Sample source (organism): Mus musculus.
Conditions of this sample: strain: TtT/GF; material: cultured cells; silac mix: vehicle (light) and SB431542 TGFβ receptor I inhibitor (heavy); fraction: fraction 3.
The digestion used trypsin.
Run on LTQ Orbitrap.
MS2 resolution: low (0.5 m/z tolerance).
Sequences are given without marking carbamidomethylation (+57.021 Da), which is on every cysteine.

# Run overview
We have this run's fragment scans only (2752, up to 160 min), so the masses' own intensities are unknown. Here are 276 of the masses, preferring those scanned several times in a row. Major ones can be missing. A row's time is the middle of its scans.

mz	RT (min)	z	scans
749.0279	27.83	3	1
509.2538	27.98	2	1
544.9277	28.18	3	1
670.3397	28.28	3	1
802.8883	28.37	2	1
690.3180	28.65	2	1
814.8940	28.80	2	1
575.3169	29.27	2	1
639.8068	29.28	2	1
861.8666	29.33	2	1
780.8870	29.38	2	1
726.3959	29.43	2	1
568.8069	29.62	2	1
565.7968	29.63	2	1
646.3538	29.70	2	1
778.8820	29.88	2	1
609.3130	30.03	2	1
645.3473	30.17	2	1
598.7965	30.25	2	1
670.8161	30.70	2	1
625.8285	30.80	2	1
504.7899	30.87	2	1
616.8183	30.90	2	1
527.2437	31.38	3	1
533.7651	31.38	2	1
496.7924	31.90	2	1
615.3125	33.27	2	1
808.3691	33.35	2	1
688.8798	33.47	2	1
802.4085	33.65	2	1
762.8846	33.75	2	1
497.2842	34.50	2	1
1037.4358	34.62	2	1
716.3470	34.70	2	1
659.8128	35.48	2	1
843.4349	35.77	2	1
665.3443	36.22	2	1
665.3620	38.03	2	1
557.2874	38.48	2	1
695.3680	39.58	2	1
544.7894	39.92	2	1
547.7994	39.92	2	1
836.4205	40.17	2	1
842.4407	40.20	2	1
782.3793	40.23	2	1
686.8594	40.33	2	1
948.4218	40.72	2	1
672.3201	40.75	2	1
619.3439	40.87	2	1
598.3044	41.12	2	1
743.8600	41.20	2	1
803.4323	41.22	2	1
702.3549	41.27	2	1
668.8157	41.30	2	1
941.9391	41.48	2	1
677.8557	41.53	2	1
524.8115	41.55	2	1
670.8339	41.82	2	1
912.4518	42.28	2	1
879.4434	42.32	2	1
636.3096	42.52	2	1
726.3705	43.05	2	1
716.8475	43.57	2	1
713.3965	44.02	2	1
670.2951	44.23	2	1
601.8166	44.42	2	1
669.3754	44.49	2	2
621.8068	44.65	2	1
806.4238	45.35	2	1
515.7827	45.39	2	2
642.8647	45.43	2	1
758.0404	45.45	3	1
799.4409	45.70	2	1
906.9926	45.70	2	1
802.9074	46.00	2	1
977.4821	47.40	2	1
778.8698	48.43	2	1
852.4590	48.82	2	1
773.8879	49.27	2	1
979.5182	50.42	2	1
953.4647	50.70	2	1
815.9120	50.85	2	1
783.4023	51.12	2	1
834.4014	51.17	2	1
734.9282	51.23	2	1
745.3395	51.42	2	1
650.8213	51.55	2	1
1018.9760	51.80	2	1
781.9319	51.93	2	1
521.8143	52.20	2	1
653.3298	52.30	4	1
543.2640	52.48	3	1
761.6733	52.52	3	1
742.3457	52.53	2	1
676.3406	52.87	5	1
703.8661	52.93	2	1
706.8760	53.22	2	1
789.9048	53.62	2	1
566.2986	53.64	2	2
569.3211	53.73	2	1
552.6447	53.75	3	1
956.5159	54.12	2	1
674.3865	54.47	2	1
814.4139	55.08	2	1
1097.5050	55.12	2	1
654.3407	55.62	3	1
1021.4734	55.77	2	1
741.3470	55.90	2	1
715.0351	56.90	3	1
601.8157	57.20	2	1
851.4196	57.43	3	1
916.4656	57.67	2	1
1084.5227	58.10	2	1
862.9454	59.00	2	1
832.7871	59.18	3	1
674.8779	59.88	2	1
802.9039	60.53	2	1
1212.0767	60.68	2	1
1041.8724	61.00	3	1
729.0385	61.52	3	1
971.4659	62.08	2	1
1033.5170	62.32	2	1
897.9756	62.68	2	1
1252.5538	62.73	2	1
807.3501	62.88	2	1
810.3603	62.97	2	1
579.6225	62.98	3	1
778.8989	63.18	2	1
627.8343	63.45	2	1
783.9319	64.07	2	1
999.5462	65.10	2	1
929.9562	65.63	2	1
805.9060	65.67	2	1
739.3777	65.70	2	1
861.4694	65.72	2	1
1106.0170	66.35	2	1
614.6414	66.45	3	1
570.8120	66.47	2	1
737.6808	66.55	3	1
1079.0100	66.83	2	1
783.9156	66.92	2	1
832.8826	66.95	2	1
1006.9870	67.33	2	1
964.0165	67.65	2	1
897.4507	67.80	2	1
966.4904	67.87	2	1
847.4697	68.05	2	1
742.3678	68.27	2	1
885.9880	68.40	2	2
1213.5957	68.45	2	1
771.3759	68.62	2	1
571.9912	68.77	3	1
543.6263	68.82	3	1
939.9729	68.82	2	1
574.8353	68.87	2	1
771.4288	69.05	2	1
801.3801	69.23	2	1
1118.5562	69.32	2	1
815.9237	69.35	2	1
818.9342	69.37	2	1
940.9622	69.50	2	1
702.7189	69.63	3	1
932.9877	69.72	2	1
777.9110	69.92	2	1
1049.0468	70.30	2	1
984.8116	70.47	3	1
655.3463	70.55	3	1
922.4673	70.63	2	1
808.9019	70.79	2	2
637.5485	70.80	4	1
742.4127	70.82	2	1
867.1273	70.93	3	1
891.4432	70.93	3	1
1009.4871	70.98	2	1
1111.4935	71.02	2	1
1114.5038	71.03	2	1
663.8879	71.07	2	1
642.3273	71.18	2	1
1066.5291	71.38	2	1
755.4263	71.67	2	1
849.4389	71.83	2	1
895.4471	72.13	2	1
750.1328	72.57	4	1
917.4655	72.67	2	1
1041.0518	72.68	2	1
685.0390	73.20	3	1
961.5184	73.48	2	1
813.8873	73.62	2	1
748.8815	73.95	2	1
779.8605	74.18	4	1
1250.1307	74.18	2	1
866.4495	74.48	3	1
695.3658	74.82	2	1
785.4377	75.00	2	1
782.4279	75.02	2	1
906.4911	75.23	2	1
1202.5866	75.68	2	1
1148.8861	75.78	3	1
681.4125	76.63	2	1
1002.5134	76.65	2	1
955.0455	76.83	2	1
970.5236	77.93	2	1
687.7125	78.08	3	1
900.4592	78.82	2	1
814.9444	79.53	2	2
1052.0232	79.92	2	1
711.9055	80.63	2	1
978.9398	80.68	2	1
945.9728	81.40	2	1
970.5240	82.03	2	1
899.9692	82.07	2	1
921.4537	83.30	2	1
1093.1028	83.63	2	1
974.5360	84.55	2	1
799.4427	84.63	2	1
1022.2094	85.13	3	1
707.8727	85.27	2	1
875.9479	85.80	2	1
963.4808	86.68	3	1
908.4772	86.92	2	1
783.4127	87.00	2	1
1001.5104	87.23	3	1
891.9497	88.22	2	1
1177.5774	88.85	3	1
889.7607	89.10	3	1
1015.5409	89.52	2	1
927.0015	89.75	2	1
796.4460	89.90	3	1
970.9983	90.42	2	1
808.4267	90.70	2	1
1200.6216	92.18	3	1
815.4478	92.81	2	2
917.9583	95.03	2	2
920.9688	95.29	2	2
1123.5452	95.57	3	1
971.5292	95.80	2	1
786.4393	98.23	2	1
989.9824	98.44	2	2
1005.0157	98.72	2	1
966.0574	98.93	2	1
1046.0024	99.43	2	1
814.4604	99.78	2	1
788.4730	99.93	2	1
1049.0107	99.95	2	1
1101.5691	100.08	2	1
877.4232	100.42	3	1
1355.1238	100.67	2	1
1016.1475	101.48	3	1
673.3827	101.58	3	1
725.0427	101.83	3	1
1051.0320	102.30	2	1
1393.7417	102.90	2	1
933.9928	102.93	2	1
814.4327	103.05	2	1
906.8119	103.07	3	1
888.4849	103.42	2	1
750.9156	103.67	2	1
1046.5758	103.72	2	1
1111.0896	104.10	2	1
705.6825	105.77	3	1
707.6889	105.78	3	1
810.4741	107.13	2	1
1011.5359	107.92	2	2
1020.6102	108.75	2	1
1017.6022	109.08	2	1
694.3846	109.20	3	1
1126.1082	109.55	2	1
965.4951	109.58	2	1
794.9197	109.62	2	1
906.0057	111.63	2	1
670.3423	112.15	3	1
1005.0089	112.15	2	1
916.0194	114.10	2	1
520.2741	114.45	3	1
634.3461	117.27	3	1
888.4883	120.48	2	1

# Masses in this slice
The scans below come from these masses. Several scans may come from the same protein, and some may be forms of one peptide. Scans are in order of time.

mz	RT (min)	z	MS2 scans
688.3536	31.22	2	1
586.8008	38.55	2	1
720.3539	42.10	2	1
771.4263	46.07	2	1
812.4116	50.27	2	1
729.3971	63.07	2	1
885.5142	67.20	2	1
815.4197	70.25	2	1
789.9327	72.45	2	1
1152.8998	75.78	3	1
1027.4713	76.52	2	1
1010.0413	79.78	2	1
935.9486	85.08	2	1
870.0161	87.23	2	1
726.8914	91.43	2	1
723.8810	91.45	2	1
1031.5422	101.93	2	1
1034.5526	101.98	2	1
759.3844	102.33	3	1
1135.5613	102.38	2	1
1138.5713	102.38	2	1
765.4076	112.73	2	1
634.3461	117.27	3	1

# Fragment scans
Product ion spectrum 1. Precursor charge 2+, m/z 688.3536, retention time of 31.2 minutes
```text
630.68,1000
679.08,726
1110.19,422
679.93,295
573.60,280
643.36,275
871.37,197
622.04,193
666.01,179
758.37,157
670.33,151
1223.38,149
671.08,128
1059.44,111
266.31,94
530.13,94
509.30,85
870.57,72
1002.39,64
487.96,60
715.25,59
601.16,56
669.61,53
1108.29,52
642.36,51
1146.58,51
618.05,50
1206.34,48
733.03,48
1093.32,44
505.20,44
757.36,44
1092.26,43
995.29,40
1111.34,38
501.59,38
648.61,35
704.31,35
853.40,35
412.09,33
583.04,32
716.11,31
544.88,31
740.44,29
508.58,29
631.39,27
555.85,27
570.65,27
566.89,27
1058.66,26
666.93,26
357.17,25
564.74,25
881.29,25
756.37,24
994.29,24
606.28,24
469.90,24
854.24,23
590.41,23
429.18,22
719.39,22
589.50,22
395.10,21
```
Peptide: DNSGMIDK[+6.0201]NELK[+6.0201]
Assignment confidence: 99%
Lower-ranked matches: none close
Protein: Programmed cell death protein 6 (Pdcd6, P12815)
What each peak is:
630.68: y11++
679.08: p-H2O++
1110.19: b10+
573.60: y10++
643.36: y5+
871.37: y7+
758.37: y6+
1223.38: b11+
1059.44: y9+
266.31: y2+
530.13: y9++
509.30: y4+
1002.39: y8+
487.96: b5-NH3+
715.25: b7-H2O+
601.16: b6-NH3+
1146.58: y10+
618.05: b6+
1206.34: b11-NH3+
733.03: b7+
1093.32: b10-NH3+
505.20: b5+
1092.26: b10-H2O+
1111.34: b10+ isotope
853.40: y7-H2O+
740.44: y6-H2O+
854.24: y7-H2O+ isotope
395.10: y3+

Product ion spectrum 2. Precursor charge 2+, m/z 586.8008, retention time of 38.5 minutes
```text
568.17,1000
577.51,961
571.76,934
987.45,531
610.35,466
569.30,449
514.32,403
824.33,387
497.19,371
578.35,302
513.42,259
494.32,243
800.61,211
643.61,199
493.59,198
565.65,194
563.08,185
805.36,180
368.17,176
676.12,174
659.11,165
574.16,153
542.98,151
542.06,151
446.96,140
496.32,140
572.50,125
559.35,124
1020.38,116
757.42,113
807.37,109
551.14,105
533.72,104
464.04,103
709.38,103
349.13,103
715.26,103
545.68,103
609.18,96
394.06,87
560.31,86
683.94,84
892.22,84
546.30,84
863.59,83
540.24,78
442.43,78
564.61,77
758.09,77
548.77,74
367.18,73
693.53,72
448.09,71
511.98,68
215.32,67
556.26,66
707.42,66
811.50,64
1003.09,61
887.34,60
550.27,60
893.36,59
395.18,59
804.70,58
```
Peptide: ANYDVLESQK[+6.0201]
Assignment confidence: 99%
Lower-ranked matches: none close
Protein: 26S proteasome non-ATPase regulatory subunit 9 (Psmd9, Q9CR00)
What each peak is:
577.51: p-H2O++
987.45: y8+
610.35: y5+
824.33: y7+
497.19: y4+
494.32: y8++
563.08: b5+
805.36: b7+
368.17: y3+
676.12: b6+
446.96: b4-NH3+
1020.38: b9+
807.37: y7-NH3+
551.14: y9++
464.04: b4+
709.38: y6+
349.13: b3+
892.22: b8+
546.30: b5-NH3+
893.36: b8+ isotope

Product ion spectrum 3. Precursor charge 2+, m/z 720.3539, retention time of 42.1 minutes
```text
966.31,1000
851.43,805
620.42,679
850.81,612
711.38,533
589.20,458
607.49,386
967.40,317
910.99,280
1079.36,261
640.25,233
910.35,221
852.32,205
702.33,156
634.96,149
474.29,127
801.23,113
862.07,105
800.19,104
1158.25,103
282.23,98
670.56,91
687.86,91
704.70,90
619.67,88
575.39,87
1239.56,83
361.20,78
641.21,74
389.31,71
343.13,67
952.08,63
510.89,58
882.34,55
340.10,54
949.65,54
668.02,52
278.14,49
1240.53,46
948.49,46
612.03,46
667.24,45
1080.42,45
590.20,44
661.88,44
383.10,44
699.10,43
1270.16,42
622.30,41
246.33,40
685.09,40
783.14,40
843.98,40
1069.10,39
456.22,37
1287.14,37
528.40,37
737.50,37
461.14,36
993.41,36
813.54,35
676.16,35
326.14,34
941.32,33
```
Peptide: VTCIDPNPNFEK[+6.0201]
Assignment confidence: 99%
Lower-ranked matches: none close
Protein: Methyltransferase hypoxia inducible domain containing 1 (Methig1, Q76I26)
What each peak is:
966.31: y8+
851.43: y7+
620.42: y10++
711.38: p-H2O++
589.20: b5+
967.40: y8+ isotope
1079.36: y9+
640.25: y5+
852.32: y7+ isotope
474.29: b4+
800.19: b7+
1158.25: b10+
282.23: y2+
670.56: y11++
1239.56: y10+
361.20: b3+
641.21: y5+ isotope
343.13: b3-H2O+
1240.53: y10+ isotope
948.49: y8-H2O+
1080.42: y9+ isotope
590.20: b5+ isotope
622.30: y5-H2O+
783.14: b7-NH3+
456.22: b4-H2O+
993.41: b9-H2O+

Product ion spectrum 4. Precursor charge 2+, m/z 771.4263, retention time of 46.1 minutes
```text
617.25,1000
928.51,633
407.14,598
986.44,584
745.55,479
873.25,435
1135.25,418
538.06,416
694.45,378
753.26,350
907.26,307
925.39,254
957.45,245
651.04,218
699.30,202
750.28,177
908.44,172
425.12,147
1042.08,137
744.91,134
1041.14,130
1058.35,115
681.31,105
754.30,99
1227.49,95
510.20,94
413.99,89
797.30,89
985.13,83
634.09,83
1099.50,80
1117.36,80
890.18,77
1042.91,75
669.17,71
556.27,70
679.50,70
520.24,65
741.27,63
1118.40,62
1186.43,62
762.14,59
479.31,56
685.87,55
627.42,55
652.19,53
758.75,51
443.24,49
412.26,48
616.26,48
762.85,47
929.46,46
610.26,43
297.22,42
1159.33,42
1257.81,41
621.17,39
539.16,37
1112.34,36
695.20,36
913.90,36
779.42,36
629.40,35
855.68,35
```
Peptide: EGQQILQQPLPER[+6.0201]
Assignment confidence: 99%
Lower-ranked matches: none close
Protein: Nuclear mitotic apparatus protein 1 (Numa1, E9Q7G0)
What each peak is:
617.25: y5+
407.14: y3+
986.44: y8+
745.55: y6+
873.25: y7+
1135.25: b10+
538.06: b5-H2O+
907.26: b8-H2O+
925.39: b8+
651.04: b6-H2O+
908.44: b8-H2O+ isotope
425.12: b4-H2O+
1227.49: y10+
797.30: b7+
1099.50: y9+
1117.36: b10-H2O+
669.17: b6+
556.27: b5+
520.24: y4+
443.24: b4+
779.42: b7-H2O+

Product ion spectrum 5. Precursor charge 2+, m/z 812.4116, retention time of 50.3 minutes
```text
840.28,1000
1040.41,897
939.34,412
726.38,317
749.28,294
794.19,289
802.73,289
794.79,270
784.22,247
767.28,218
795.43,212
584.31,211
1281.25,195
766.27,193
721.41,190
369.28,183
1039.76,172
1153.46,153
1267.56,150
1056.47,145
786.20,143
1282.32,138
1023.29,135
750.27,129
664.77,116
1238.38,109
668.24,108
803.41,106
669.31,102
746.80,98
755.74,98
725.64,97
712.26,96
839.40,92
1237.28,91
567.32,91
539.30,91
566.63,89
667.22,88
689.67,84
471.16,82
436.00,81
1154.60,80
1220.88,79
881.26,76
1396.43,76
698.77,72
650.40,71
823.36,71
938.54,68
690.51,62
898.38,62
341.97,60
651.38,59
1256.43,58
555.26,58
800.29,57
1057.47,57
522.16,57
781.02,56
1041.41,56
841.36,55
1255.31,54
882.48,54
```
Peptide: LNENLTVNGGGWSEK[+6.0201]
Assignment confidence: 99%
Lower-ranked matches: none close
Protein: Protein LYRIC (Mtdh, Q80WJ7)
What each peak is:
840.28: y8+
1040.41: y10+
939.34: y9+
726.38: y7+
784.22: b7+
767.28: b7-NH3+
584.31: b5+
766.27: b7-H2O+
1153.46: y11+
1267.56: y12+
668.24: b6-NH3+
803.41: p-H2O++
755.74: y14++
567.32: b5-NH3+
667.22: b6-H2O+
471.16: b4+
1154.60: y11+ isotope
881.26: b8-NH3+
698.77: y13++
823.36: y8-NH3+
898.38: b8+
555.26: y4+
841.36: y8+ isotope

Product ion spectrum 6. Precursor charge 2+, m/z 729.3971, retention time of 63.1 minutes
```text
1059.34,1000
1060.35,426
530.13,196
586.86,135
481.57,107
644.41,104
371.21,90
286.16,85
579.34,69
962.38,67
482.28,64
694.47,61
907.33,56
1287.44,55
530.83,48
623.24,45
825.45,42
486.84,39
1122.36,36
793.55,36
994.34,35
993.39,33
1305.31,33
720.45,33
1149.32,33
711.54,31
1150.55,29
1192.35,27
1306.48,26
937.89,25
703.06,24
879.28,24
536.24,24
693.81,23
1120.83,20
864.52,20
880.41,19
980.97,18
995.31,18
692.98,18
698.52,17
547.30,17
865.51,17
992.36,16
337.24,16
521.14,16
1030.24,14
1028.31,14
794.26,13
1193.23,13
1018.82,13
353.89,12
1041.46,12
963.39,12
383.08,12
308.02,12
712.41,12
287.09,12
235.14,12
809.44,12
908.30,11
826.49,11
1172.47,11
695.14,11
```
Peptide: AVDIPHMDIEALK[+6.0201]
Assignment confidence: 99%
Lower-ranked matches: none close
Protein: Large ribosomal subunit protein uL1 (Rpl10a, P53026)
What each peak is:
1059.34: y9+
1060.35: y9+ isotope
530.13: y9++
586.86: y10++
481.57: y8++
644.41: y11++
371.21: a4+
286.16: b3+
579.34: y5+
962.38: y8+
694.47: y6+
825.45: y7+
720.45: p-H2O++
1192.35: b11+
879.28: b8+
693.81: y12++
1193.23: b11+ isotope
963.39: y8+ isotope
826.49: y7+ isotope

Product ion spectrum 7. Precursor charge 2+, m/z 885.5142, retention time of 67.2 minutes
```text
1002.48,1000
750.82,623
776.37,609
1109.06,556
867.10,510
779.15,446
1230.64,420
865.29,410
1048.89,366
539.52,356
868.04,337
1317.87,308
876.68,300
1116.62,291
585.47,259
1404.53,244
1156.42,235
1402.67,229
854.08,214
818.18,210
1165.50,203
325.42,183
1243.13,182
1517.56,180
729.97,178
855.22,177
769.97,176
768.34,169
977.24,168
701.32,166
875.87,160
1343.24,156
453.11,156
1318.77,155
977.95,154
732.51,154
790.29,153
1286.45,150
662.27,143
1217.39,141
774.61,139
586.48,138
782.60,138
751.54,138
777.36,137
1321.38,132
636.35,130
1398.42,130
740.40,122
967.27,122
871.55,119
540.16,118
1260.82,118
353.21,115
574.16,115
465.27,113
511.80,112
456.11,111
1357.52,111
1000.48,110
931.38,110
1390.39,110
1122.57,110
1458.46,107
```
Peptide: VLVDINNPEPLIQTAK[+6.0201]
Assignment confidence: 99%
Lower-ranked matches: none close
Protein: T-complex protein 1 subunit epsilon (Cct5, P80316)
What each peak is:
1002.48: y9+
776.37: y7+
779.15: y14++
1230.64: y11+
865.29: b8+
1317.87: b12+
876.68: p-H2O++
1116.62: y10+
325.42: y3+
729.97: y13++
768.34: b7+
453.11: y4+
1318.77: b12+ isotope
751.54: b7-NH3+
777.36: y7+ isotope
636.35: b6-H2O+
740.40: a7+
540.16: b5+

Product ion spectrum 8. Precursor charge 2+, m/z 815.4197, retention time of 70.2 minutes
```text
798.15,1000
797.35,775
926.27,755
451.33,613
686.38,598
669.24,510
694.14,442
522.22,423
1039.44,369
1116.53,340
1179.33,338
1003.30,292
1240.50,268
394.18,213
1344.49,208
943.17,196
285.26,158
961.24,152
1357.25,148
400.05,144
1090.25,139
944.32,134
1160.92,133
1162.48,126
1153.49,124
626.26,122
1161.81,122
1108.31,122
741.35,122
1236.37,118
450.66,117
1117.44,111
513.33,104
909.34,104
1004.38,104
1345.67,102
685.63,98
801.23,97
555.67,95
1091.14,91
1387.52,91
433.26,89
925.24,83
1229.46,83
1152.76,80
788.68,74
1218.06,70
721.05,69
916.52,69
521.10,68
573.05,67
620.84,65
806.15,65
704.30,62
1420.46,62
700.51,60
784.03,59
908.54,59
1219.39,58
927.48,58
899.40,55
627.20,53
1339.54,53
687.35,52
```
Peptide: ELFSNLQEFAGPSGK[+6.0201]
Assignment confidence: 99%
Lower-ranked matches: none close
Protein: Methyltransferase hypoxia inducible domain containing 1 (Methig1, Q76I26)
What each peak is:
798.15: y8+
926.27: y9+
451.33: y5+
686.38: b6-H2O+
669.24: y7+
694.14: y13++
522.22: y6+
1039.44: y10+
1179.33: b10+
1240.50: y12+
394.18: y4+
961.24: b8+
1162.48: b10-NH3+
1153.49: y11+
1108.31: b9+
1236.37: b11+
909.34: y9-NH3+
1387.52: y13+
433.26: y5-H2O+
573.05: b5-H2O+
620.84: y12++
806.15: p-H2O++
704.30: b6+
1420.46: b13+
1219.39: b11-NH3+

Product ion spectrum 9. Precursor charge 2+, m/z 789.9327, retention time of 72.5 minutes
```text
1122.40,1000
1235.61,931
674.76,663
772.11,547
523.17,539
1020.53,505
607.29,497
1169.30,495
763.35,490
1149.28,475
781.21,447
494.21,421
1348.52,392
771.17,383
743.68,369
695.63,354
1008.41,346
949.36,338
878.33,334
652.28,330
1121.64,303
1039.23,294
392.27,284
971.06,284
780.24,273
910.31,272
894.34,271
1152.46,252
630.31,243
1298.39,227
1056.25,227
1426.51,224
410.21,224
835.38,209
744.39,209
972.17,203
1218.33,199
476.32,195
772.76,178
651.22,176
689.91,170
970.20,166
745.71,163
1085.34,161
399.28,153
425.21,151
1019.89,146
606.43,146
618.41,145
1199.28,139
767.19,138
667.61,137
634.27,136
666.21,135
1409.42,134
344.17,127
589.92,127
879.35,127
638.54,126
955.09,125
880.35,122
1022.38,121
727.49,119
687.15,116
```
Peptide: MVILNNLEELEQK[+6.0201]
Assignment confidence: 99%
Lower-ranked matches: none close
Protein: Pleckstrin homology-like domain family B member 2 (Phldb2, Q8K1N2)
What each peak is:
1122.40: y9+
1235.61: y10+
674.76: y11++
523.17: y4+
1169.30: b10+
1348.52: y11+
1008.41: y8+
652.28: y5+
1039.23: b9-NH3+
780.24: b7-H2O+
910.31: b8-NH3+
894.34: y7+
1152.46: b10-NH3+
1298.39: b11+
1056.25: b9+
1426.51: b12+
410.21: y3+
618.41: y10++
634.27: y5-H2O+
1409.42: b12-NH3+
344.17: b3+

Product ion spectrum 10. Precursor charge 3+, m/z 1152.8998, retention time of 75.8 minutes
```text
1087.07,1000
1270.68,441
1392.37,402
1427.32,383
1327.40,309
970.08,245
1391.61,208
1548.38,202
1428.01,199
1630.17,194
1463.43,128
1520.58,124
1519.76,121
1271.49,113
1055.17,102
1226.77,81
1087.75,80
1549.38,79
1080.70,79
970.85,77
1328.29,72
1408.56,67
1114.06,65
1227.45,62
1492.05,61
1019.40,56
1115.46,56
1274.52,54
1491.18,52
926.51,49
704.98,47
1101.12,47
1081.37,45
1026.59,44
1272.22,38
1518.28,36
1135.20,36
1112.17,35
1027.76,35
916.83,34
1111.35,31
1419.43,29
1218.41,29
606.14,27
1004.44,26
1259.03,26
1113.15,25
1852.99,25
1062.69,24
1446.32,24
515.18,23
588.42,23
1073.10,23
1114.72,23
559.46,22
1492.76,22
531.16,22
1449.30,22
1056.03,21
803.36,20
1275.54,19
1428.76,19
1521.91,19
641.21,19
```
Peptide: VVYGGGAAEISCALAVSQEADK[+6.0201]CPTLEQYAMR[+6.0201]
Assignment confidence: 99%
Lower-ranked matches: none close
Protein: T-complex protein 1 subunit epsilon (Cct5, P80316)
What each peak is:
1087.07: y30+++
1270.68: y22++
1392.37: b27++
1427.32: y25++
1327.40: y23++
970.08: y16++
1548.38: y29++
1519.76: y28++
1055.17: y18++
1226.77: y21++
1408.56: y11+
1019.40: y17++
1274.52: y10+
1491.18: y27++
926.51: y15++
704.98: y11++
1004.44: b11+
515.18: b6-H2O+
1114.72: y9+
1275.54: y10+ isotope

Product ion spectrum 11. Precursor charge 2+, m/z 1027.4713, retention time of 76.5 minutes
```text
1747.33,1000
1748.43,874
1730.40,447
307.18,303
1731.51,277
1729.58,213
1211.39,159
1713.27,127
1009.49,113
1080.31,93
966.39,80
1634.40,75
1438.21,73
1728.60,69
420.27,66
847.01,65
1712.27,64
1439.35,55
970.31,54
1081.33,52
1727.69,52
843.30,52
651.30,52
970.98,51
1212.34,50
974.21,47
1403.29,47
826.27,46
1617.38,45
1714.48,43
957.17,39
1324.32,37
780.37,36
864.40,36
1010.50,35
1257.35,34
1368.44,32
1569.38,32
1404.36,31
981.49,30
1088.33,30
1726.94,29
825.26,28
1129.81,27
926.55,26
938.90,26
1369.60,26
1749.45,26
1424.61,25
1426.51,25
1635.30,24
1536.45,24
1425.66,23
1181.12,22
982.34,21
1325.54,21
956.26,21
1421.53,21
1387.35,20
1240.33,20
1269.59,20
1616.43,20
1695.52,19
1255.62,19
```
Peptide: NPDGTMNLMNWECAIPGK[+6.0201]
Assignment confidence: 99%
Lower-ranked matches: none close
Protein: SUMO-conjugating enzyme UBC9 (Ube2i, P63280)
What each peak is:
1747.33: b15+
1748.43: b15+ isotope
307.18: y3+
1729.58: b15-H2O+
1211.39: y10+
1080.31: y9+
966.39: y8+
1634.40: b14+
1728.60: y15+ isotope
420.27: y4+
970.31: y17++
1081.33: y9+ isotope
1727.69: y15+
843.30: b8+
651.30: y6+
1212.34: y10+ isotope
974.21: b9+
1403.29: b12+
826.27: b8-NH3+
1617.38: b14-NH3+
957.17: b9-NH3+
780.37: y7+
864.40: y15++
1257.35: b11-NH3+
1404.36: b12+ isotope
1088.33: b10+
825.26: b8-H2O+
1635.30: b14+ isotope
956.26: b9-H2O+
1421.53: y12-NH3+
1616.43: b14-H2O+

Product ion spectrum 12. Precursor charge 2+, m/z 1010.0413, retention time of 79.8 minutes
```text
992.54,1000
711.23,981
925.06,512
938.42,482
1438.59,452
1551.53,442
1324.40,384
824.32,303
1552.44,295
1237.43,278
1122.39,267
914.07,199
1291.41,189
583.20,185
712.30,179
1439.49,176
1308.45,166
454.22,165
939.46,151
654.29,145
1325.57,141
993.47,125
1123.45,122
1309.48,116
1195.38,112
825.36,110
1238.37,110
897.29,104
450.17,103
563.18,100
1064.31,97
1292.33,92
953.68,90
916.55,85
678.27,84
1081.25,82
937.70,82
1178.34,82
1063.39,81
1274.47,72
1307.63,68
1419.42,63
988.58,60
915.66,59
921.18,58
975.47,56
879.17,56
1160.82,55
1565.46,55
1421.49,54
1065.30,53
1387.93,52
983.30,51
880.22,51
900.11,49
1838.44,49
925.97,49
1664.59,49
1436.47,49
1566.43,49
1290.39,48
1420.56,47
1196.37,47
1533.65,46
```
Peptide: IGPSILNSDLANLGAECLR[+6.0201]
Assignment confidence: 99%
Lower-ranked matches: none close
Protein: Ribulose-phosphate 3-epimerase (Rpe, Q8VEE0)
What each peak is:
711.23: y6+
925.06: y17++
938.42: y8+
1438.59: y13+
1551.53: y14+
1324.40: y12+
824.32: y7+
1552.44: y14+ isotope
1237.43: y11+
1122.39: y10+
583.20: y4+
712.30: y6+ isotope
1439.49: y13+ isotope
1308.45: b13+
454.22: y3+
939.46: y8+ isotope
654.29: y5+
1325.57: y12+ isotope
1123.45: y10+ isotope
1309.48: b13+ isotope
1195.38: b12+
825.36: y7+ isotope
1238.37: y11+ isotope
897.29: b9+
450.17: b5-H2O+
563.18: b6-H2O+
1064.31: b11-NH3+
953.68: y18++
678.27: b7-NH3+
1081.25: b11+
1063.39: b11-H2O+
1307.63: y12-NH3+
879.17: b9-H2O+
1565.46: b16+
1421.49: y13-NH3+
1065.30: b11-NH3+ isotope
1664.59: y15+
1436.47: b15+
1566.43: b16+ isotope
1196.37: b12+ isotope
1533.65: y14-H2O+

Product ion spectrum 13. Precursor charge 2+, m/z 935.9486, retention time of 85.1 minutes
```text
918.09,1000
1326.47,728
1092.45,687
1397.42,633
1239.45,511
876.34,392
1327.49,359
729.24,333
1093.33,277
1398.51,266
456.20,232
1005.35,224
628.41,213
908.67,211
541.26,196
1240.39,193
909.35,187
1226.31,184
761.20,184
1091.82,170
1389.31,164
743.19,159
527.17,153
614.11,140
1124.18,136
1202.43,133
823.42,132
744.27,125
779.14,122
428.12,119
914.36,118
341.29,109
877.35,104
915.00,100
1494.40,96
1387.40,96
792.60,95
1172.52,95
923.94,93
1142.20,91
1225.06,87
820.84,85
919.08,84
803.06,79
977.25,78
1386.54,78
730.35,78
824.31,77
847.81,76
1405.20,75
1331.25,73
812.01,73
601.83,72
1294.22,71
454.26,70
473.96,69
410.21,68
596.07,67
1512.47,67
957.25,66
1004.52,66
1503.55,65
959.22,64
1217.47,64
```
Peptide: ETGWASFSEFTSSLSTK[+6.0201]
Assignment confidence: 99%
Lower-ranked matches: none close
Protein: Serine/threonine-protein phosphatase 6 regulatory subunit 3 (Ppp6r3, Q922D4)
What each peak is:
1326.47: y12+
1092.45: y10+
1397.42: y13+
1239.45: y11+
876.34: y8+
1327.49: y12+ isotope
729.24: y7+
1093.33: y10+ isotope
1398.51: y13+ isotope
1005.35: y9+
628.41: y6+
541.26: y5+
1240.39: y11+ isotope
761.20: b7-H2O+
527.17: b5-H2O+
614.11: b6-H2O+
779.14: b7+
877.35: y8+ isotope
1142.20: b10+
820.84: y15++
977.25: b9-H2O+
730.35: y7+ isotope
454.26: y4+
473.96: b4+
1512.47: b14-H2O+

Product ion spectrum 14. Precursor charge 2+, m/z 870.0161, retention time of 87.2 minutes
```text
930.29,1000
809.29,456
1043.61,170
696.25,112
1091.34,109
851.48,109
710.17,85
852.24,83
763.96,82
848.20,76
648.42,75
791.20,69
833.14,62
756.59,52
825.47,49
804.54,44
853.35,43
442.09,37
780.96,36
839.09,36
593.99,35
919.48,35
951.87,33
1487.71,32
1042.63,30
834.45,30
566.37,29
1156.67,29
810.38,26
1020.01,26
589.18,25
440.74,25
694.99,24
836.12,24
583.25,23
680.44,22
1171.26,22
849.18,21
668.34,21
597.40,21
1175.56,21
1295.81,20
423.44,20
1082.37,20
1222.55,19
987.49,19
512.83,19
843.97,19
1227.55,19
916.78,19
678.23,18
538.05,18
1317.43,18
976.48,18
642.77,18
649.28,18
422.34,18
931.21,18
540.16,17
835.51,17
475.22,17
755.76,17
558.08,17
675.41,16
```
Peptide: VGLLEALLPGQPEAVAR[+6.0201]
Assignment confidence: 99%
Lower-ranked matches: none close
Protein: Glutathione synthetase (Gss, P51855)
What each peak is:
930.29: y9+
809.29: b8+
1043.61: y10+
696.25: b7+
1091.34: b11+
648.42: y6+
791.20: b8-H2O+
833.14: y8+
1487.71: b15+
1156.67: y11+
810.38: b8+ isotope
583.25: b6+
668.34: a7+
649.28: y6+ isotope
931.21: y9+ isotope

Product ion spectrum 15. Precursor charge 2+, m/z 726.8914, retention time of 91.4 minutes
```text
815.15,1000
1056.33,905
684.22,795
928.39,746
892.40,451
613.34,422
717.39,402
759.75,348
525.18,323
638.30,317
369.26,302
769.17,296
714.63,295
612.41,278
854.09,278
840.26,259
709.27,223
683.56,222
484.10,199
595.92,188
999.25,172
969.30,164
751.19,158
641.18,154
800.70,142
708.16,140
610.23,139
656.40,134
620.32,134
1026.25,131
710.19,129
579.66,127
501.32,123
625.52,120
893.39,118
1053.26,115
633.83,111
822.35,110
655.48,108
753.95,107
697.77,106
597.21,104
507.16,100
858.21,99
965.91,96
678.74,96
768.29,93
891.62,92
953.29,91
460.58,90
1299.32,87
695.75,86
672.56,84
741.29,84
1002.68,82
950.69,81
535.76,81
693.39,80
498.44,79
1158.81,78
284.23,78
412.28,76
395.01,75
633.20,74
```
Peptide: LGLLGALMAEDGMR[+6.0201]
Assignment confidence: 99%
Lower-ranked matches: none close
Protein: Sentrin-specific protease 3 (Senp3, Q9EP97)
What each peak is:
815.15: y7+
1056.33: y10+
684.22: y6+
928.39: y8+
613.34: y5+
717.39: p-H2O++
525.18: b6+
638.30: b7+
369.26: y3+
769.17: b8+
840.26: b9+
484.10: y4+
999.25: y9+
969.30: b10+
751.19: b8-H2O+
620.32: b7-H2O+
822.35: b9-H2O+
507.16: b6-H2O+
284.23: b3+

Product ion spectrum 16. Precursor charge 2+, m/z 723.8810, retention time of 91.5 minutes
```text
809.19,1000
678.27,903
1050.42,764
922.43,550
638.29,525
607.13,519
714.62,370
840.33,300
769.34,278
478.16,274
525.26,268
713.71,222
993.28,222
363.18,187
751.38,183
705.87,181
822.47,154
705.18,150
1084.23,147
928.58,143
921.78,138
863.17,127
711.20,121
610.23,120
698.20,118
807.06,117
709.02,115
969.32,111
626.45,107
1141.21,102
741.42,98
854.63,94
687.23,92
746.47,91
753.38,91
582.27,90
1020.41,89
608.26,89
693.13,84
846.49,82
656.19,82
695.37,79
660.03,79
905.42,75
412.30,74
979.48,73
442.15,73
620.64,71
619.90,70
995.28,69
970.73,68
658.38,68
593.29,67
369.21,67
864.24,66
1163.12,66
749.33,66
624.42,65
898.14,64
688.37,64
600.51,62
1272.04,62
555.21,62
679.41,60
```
Compared with scan 15, this peptide measures about 6.02 Da lighter. Recurring here: that scan's b6+, b7+, b8+, b9+ and b10+. Shifted by that mass: scan 15's y3+ to 363.18, y4+ to 478.16, y5+ to 607.13, y6+ to 678.27, y7+ to 809.19.
Peptide: LGLLGALMAEDGMR
Assignment confidence: 99%
Lower-ranked matches: none close
Protein: Sentrin-specific protease 3 (Senp3, Q9EP97)
What each peak is:
809.19: y7+
678.27: y6+
1050.42: y10+
922.43: y8+
638.29: b7+
607.13: y5+
714.62: p-H2O++
840.33: b9+
769.34: b8+
478.16: y4+
525.26: b6+
993.28: y9+
363.18: y3+
751.38: b8-H2O+
822.47: b9-H2O+
969.32: b10+
582.27: y11++
608.26: y5+ isotope
660.03: y6-H2O+
905.42: y8-NH3+
369.21: a4+
679.41: y6+ isotope

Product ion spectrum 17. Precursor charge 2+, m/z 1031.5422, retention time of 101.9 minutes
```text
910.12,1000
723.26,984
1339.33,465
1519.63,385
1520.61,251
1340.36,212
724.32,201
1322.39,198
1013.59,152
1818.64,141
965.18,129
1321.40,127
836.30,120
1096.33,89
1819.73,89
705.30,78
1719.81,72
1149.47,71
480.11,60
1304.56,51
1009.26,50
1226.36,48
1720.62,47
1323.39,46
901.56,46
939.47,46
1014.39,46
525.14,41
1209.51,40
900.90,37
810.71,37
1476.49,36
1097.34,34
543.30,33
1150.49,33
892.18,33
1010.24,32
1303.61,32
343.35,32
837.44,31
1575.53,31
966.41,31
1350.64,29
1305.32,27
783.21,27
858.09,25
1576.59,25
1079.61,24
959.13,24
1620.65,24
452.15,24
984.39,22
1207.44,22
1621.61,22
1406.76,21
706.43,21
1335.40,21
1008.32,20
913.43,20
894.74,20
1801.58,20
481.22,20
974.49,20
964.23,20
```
Peptide: NEPTTPSWLAEIPPWVPK
Assignment confidence: 99%
Lower-ranked matches: none close
Protein: Microtubule-associated protein 1A (Map1a, Q9QYR6)
What each peak is:
910.12: y16++
723.26: y6+
1339.33: b12+
1519.63: y13+
1520.61: y13+ isotope
1340.36: b12+ isotope
724.32: y6+ isotope
1322.39: b12-NH3+
1818.64: b16+ or y16+
965.18: y8+
1321.40: b12-H2O+
836.30: y7+
705.30: y6-H2O+
1719.81: b15+
1149.47: y10+
1009.26: b9-NH3+
1226.36: b11+
1720.62: b15+ isotope
1323.39: b12-NH3+ isotope
525.14: b5-H2O+
1209.51: b11-NH3+
810.71: y14++
1150.49: y10+ isotope
1010.24: b9-NH3+ isotope
837.44: y7+ isotope
1620.65: y14+
1621.61: y14+ isotope
706.43: y6-H2O+ isotope
1335.40: y11+
1008.32: b9-H2O+

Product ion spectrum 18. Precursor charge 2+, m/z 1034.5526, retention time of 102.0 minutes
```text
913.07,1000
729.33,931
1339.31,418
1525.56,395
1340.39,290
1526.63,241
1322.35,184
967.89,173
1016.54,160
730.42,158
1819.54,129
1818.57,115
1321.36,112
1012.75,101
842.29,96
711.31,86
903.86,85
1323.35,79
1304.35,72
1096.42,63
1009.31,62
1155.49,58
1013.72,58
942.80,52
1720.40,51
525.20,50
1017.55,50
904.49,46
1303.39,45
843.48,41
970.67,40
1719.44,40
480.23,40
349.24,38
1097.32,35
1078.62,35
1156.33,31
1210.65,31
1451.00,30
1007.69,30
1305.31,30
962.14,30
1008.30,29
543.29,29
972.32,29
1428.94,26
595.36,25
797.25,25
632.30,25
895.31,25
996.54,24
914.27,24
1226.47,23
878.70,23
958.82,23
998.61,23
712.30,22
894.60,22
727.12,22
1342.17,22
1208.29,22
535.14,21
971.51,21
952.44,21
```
Against scan 17, the neutral mass is about 6.02 Da heavier. Shared peaks include that scan's b11+, b12+ and b15+. Moved by the same mass: scan 17's y6+ to 729.33, y7+ to 842.29, y10+ to 1155.49, y13+ to 1525.56.
Peptide: NEPTTPSWLAEIPPWVPK[+6.0201]
Assignment confidence: 99%
Lower-ranked matches: none close
Protein: Microtubule-associated protein 1A (Map1a, Q9QYR6)
What each peak is:
913.07: b8+
729.33: y6+
1339.31: b12+
1525.56: y13+
1340.39: b12+ isotope
1526.63: y13+ isotope
1322.35: b12-NH3+
730.42: y6+ isotope
1819.54: b16+ isotope
1818.57: b16+
1321.36: b12-H2O+
842.29: y7+
711.31: y6-H2O+
903.86: y16-H2O++
1009.31: b9-NH3+
1155.49: y10+
1720.40: b15+ isotope
843.48: y7+ isotope
1719.44: b15+
349.24: y3+
1156.33: y10+ isotope
1008.30: b9-H2O+
632.30: y5+
895.31: b8-H2O+
914.27: b8+ isotope
1226.47: b11+
727.12: b7+
1208.29: b11-H2O+
535.14: y4+

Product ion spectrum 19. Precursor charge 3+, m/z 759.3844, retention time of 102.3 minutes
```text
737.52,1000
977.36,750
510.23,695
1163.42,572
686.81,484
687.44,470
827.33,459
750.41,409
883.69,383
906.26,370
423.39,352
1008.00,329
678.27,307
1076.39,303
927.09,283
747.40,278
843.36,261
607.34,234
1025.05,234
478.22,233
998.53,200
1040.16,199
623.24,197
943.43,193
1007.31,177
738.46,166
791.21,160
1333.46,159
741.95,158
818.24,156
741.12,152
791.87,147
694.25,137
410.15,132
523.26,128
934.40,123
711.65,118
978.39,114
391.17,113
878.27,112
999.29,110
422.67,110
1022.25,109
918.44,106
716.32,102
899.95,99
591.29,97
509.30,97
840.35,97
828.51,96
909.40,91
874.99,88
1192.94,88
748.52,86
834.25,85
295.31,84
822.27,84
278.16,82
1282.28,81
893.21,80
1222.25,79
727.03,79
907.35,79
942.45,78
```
Peptide: NFESLSEAFSVASAAAALSQNR[+6.0201]
Assignment confidence: 99%
Lower-ranked matches: none close
Protein: Dolichyl-diphosphooligosaccharide--protein glycosyltransferase subunit 2 (Rpn2, Q9DBG6)
What each peak is:
510.23: y4+
827.33: b17++
883.69: b18++
423.39: y3+
1008.00: y20++
678.27: b6+
747.40: y7-H2O+ or b15-H2O++
843.36: y17++
478.22: b4+
623.24: y5+
943.43: y19++
1007.31: b9-H2O+
791.87: b16++
694.25: y6+
391.17: b3+
878.27: b8+
918.44: b19-H2O++
899.95: y18++
591.29: b5+
874.99: b18-H2O++
295.31: y2+
278.16: y2-NH3+

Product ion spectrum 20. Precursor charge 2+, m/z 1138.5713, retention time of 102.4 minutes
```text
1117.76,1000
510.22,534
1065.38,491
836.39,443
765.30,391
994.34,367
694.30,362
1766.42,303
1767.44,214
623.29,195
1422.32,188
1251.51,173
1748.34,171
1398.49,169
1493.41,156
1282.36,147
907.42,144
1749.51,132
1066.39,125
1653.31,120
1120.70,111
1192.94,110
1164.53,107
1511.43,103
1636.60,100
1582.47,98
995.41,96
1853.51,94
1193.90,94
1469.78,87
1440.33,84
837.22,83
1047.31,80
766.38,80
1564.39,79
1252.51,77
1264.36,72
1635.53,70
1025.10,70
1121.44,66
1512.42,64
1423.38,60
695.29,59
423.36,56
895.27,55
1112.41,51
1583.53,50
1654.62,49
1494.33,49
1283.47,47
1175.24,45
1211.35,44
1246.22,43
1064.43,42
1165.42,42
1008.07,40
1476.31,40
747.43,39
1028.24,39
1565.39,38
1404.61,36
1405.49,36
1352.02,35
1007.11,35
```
Same neutral mass as scan 19, in a different charge state and at about the same time. Recurring here: scan 19's y4+, y5+ and y6+.
Peptide: NFESLSEAFSVASAAAALSQNR[+6.0201]
Assignment confidence: 99%
Lower-ranked matches: none close
Protein: Dolichyl-diphosphooligosaccharide--protein glycosyltransferase subunit 2 (Rpn2, Q9DBG6)
What each peak is:
510.22: y4+
1065.38: y11+
836.39: y8+
765.30: y7+
994.34: y10+
694.30: y6+
1766.42: b18+
1767.44: b18+ isotope
623.29: y5+
1422.32: b14-H2O+
1251.51: y13+
1398.49: y14+
1493.41: b15-H2O+
1282.36: b12+
907.42: y9+
1066.39: y11+ isotope
1164.53: y12+
1511.43: b15+
1636.60: b17-NH3+
1582.47: b16+
995.41: y10+ isotope
1853.51: b19+
1469.78: y15+
1440.33: b14+
837.22: y8+ isotope
1047.31: y11-H2O+
766.38: y7+ isotope
1564.39: b16-H2O+
1252.51: y13+ isotope
1264.36: b12-H2O+
1635.53: b17-H2O+
1512.42: b15+ isotope
695.29: y6+ isotope
1112.41: b10+
1583.53: b16+ isotope
1494.33: b15-H2O+ isotope
1283.47: b12+ isotope
1211.35: b11+
1165.42: y12+ isotope
1565.39: b16-H2O+ isotope
1007.11: b9-H2O+

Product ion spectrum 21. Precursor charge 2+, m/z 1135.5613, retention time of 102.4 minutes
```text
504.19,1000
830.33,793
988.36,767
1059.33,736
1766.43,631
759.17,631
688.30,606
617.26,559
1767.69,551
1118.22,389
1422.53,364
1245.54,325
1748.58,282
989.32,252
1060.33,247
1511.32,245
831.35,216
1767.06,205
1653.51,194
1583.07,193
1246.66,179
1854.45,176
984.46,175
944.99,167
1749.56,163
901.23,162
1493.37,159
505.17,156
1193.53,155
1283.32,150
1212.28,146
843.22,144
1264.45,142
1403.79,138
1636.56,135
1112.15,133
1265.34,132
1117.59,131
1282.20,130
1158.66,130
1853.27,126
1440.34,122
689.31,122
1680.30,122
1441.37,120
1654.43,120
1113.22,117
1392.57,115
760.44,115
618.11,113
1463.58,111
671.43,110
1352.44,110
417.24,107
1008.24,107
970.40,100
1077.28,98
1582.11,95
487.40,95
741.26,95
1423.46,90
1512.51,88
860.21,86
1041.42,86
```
Against scan 20, this peptide measures about 6.02 Da lighter. Recurring here: scan 20's b10+. Shifted by that mass: scan 20's y4+ to 504.19, y5+ to 617.26, y6+ to 688.30, y7+ to 759.17, y8+ to 830.33.
Peptide: NFESLSEAFSVASAAAALSQNR
Assignment confidence: 99%
Lower-ranked matches: none close
Protein: Dolichyl-diphosphooligosaccharide--protein glycosyltransferase subunit 2 (Rpn2, Q9DBG6)
What each peak is:
504.19: y4+
830.33: y8+
988.36: y10+
1059.33: y11+
759.17: y7+
688.30: y6+
617.26: y5+
1422.53: b14-H2O+
1245.54: y13+
989.32: y10+ isotope
1060.33: y11+ isotope
831.35: y8+ isotope
1653.51: b17+
1246.66: y13+ isotope
901.23: y9+
505.17: y4+ isotope
1193.53: b11-H2O+
1264.45: b12-H2O+
1636.56: b17-NH3+
1112.15: b10+
1265.34: b12-H2O+ isotope
1158.66: y12+
689.31: y6+ isotope
1654.43: b17+ isotope
1113.22: b10+ isotope
1392.57: y14+
618.11: y5+ isotope
1463.58: y15+
1352.44: b13-NH3+
417.24: y3+
1008.24: b9-NH3+
970.40: y10-H2O+
741.26: y7-H2O+
1423.46: b14-H2O+ isotope
860.21: b8-H2O+
1041.42: y11-H2O+

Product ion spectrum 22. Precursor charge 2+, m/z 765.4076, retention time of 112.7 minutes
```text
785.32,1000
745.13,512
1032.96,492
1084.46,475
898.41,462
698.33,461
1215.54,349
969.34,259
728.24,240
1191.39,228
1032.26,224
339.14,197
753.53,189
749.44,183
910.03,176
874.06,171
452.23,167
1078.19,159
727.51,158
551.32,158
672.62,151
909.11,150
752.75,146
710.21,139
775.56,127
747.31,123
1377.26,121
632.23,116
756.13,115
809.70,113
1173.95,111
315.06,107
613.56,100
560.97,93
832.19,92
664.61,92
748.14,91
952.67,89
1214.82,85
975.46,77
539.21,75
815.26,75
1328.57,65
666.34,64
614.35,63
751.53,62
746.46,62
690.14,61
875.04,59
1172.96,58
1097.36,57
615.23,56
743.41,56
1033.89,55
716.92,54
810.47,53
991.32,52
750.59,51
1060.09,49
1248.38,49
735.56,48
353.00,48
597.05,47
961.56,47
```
Peptide: SNLMDAISFVLGEK[+6.0201]
Assignment confidence: 99%
Lower-ranked matches: none close
Protein: Structural maintenance of chromosomes protein 1A (Smc1a, Q9CU62)
What each peak is:
785.32: y7+
745.13: b7+
1084.46: y10+
898.41: y8+
698.33: y6+
1215.54: y11+
969.34: y9+
728.24: b7-NH3+
1191.39: b11+
339.14: y3+
452.23: y4+
1078.19: b10+
551.32: y5+
632.23: b6+
756.13: p-H2O++
315.06: b3+
560.97: b5+
832.19: b8+
815.26: b8-NH3+
1328.57: y12+
1248.38: b12+

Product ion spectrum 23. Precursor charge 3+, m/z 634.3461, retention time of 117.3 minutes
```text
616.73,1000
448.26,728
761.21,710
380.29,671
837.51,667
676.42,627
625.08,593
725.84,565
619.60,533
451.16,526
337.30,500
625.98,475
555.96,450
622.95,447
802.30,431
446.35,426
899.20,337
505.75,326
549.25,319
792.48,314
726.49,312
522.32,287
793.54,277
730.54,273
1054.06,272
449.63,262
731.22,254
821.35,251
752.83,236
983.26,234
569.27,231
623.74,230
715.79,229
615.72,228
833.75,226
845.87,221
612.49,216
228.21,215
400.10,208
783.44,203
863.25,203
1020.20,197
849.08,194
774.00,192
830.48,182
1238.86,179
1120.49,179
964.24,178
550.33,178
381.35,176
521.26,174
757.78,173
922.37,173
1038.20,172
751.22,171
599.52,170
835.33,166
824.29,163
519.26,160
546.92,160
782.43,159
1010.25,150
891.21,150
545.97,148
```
Peptide: NLATAYDNFVELVANLK[+6.0201]
Assignment confidence: 99%
Lower-ranked matches: none close
Protein: Programmed cell death 6-interacting protein (Pdcd6ip, Q9WU78)
What each peak is:
761.21: b14++
380.29: y3+
837.51: y15++
676.42: b12++
725.84: b13++
619.60: b11++
451.16: y4+
802.30: y14++
446.35: y8++
505.75: b9++
792.48: y7+
715.79: y12++
228.21: b2+
400.10: b4+
863.25: b8+
381.35: y3+ isotope
1010.25: b9+

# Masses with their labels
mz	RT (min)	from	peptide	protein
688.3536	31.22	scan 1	DNSGMIDK[+6.0201]NELK[+6.0201]	Pdcd6
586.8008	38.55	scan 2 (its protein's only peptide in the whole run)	ANYDVLESQK[+6.0201]	Psmd9 (rests on one peptide)
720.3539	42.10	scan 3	VTCIDPNPNFEK[+6.0201]	Methig1
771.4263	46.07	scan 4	EGQQILQQPLPER[+6.0201]	Numa1
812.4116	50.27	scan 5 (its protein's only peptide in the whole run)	LNENLTVNGGGWSEK[+6.0201]	Mtdh (rests on one peptide)
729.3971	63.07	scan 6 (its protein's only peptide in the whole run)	AVDIPHMDIEALK[+6.0201]	Rpl10a (rests on one peptide)
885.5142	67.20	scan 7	VLVDINNPEPLIQTAK[+6.0201]	Cct5
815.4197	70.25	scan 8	ELFSNLQEFAGPSGK[+6.0201]	Methig1
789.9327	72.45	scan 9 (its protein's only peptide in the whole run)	MVILNNLEELEQK[+6.0201]	Phldb2 (rests on one peptide)
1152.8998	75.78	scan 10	VVYGGGAAEISCALAVSQEADK[+6.0201]CPTLEQYAMR[+6.0201]	Cct5
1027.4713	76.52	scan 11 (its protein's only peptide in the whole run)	NPDGTMNLMNWECAIPGK[+6.0201]	Ube2i (rests on one peptide)
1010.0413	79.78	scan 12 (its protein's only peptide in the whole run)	IGPSILNSDLANLGAECLR[+6.0201]	Rpe (rests on one peptide)
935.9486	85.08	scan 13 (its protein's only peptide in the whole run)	ETGWASFSEFTSSLSTK[+6.0201]	Ppp6r3 (rests on one peptide)
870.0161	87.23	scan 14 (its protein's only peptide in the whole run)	VGLLEALLPGQPEAVAR[+6.0201]	Gss (rests on one peptide)
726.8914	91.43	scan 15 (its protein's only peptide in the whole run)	LGLLGALMAEDGMR[+6.0201]	Senp3 (rests on one peptide)
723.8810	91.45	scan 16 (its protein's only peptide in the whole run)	LGLLGALMAEDGMR	Senp3 (rests on one peptide)
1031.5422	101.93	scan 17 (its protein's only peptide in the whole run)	NEPTTPSWLAEIPPWVPK	Map1a (rests on one peptide)
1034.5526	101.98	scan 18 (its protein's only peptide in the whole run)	NEPTTPSWLAEIPPWVPK[+6.0201]	Map1a (rests on one peptide)
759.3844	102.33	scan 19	NFESLSEAFSVASAAAALSQNR[+6.0201]	Rpn2
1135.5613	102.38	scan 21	NFESLSEAFSVASAAAALSQNR	Rpn2
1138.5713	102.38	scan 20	NFESLSEAFSVASAAAALSQNR[+6.0201]	Rpn2
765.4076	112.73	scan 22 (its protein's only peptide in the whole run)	SNLMDAISFVLGEK[+6.0201]	Smc1a (rests on one peptide)
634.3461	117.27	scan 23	NLATAYDNFVELVANLK[+6.0201]	Pdcd6ip

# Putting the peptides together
- Scans 3 and 8: 2 peptides of Methyltransferase hypoxia inducible domain containing 1 (Methig1, Q76I26). These scans cover residues 57-71 and 94-105 of its 264 residues.
- Scans 7 and 10: 2 peptides of T-complex protein 1 subunit epsilon (Cct5, P80316). These scans cover residues 155-170 and 418-449 of its 541 residues.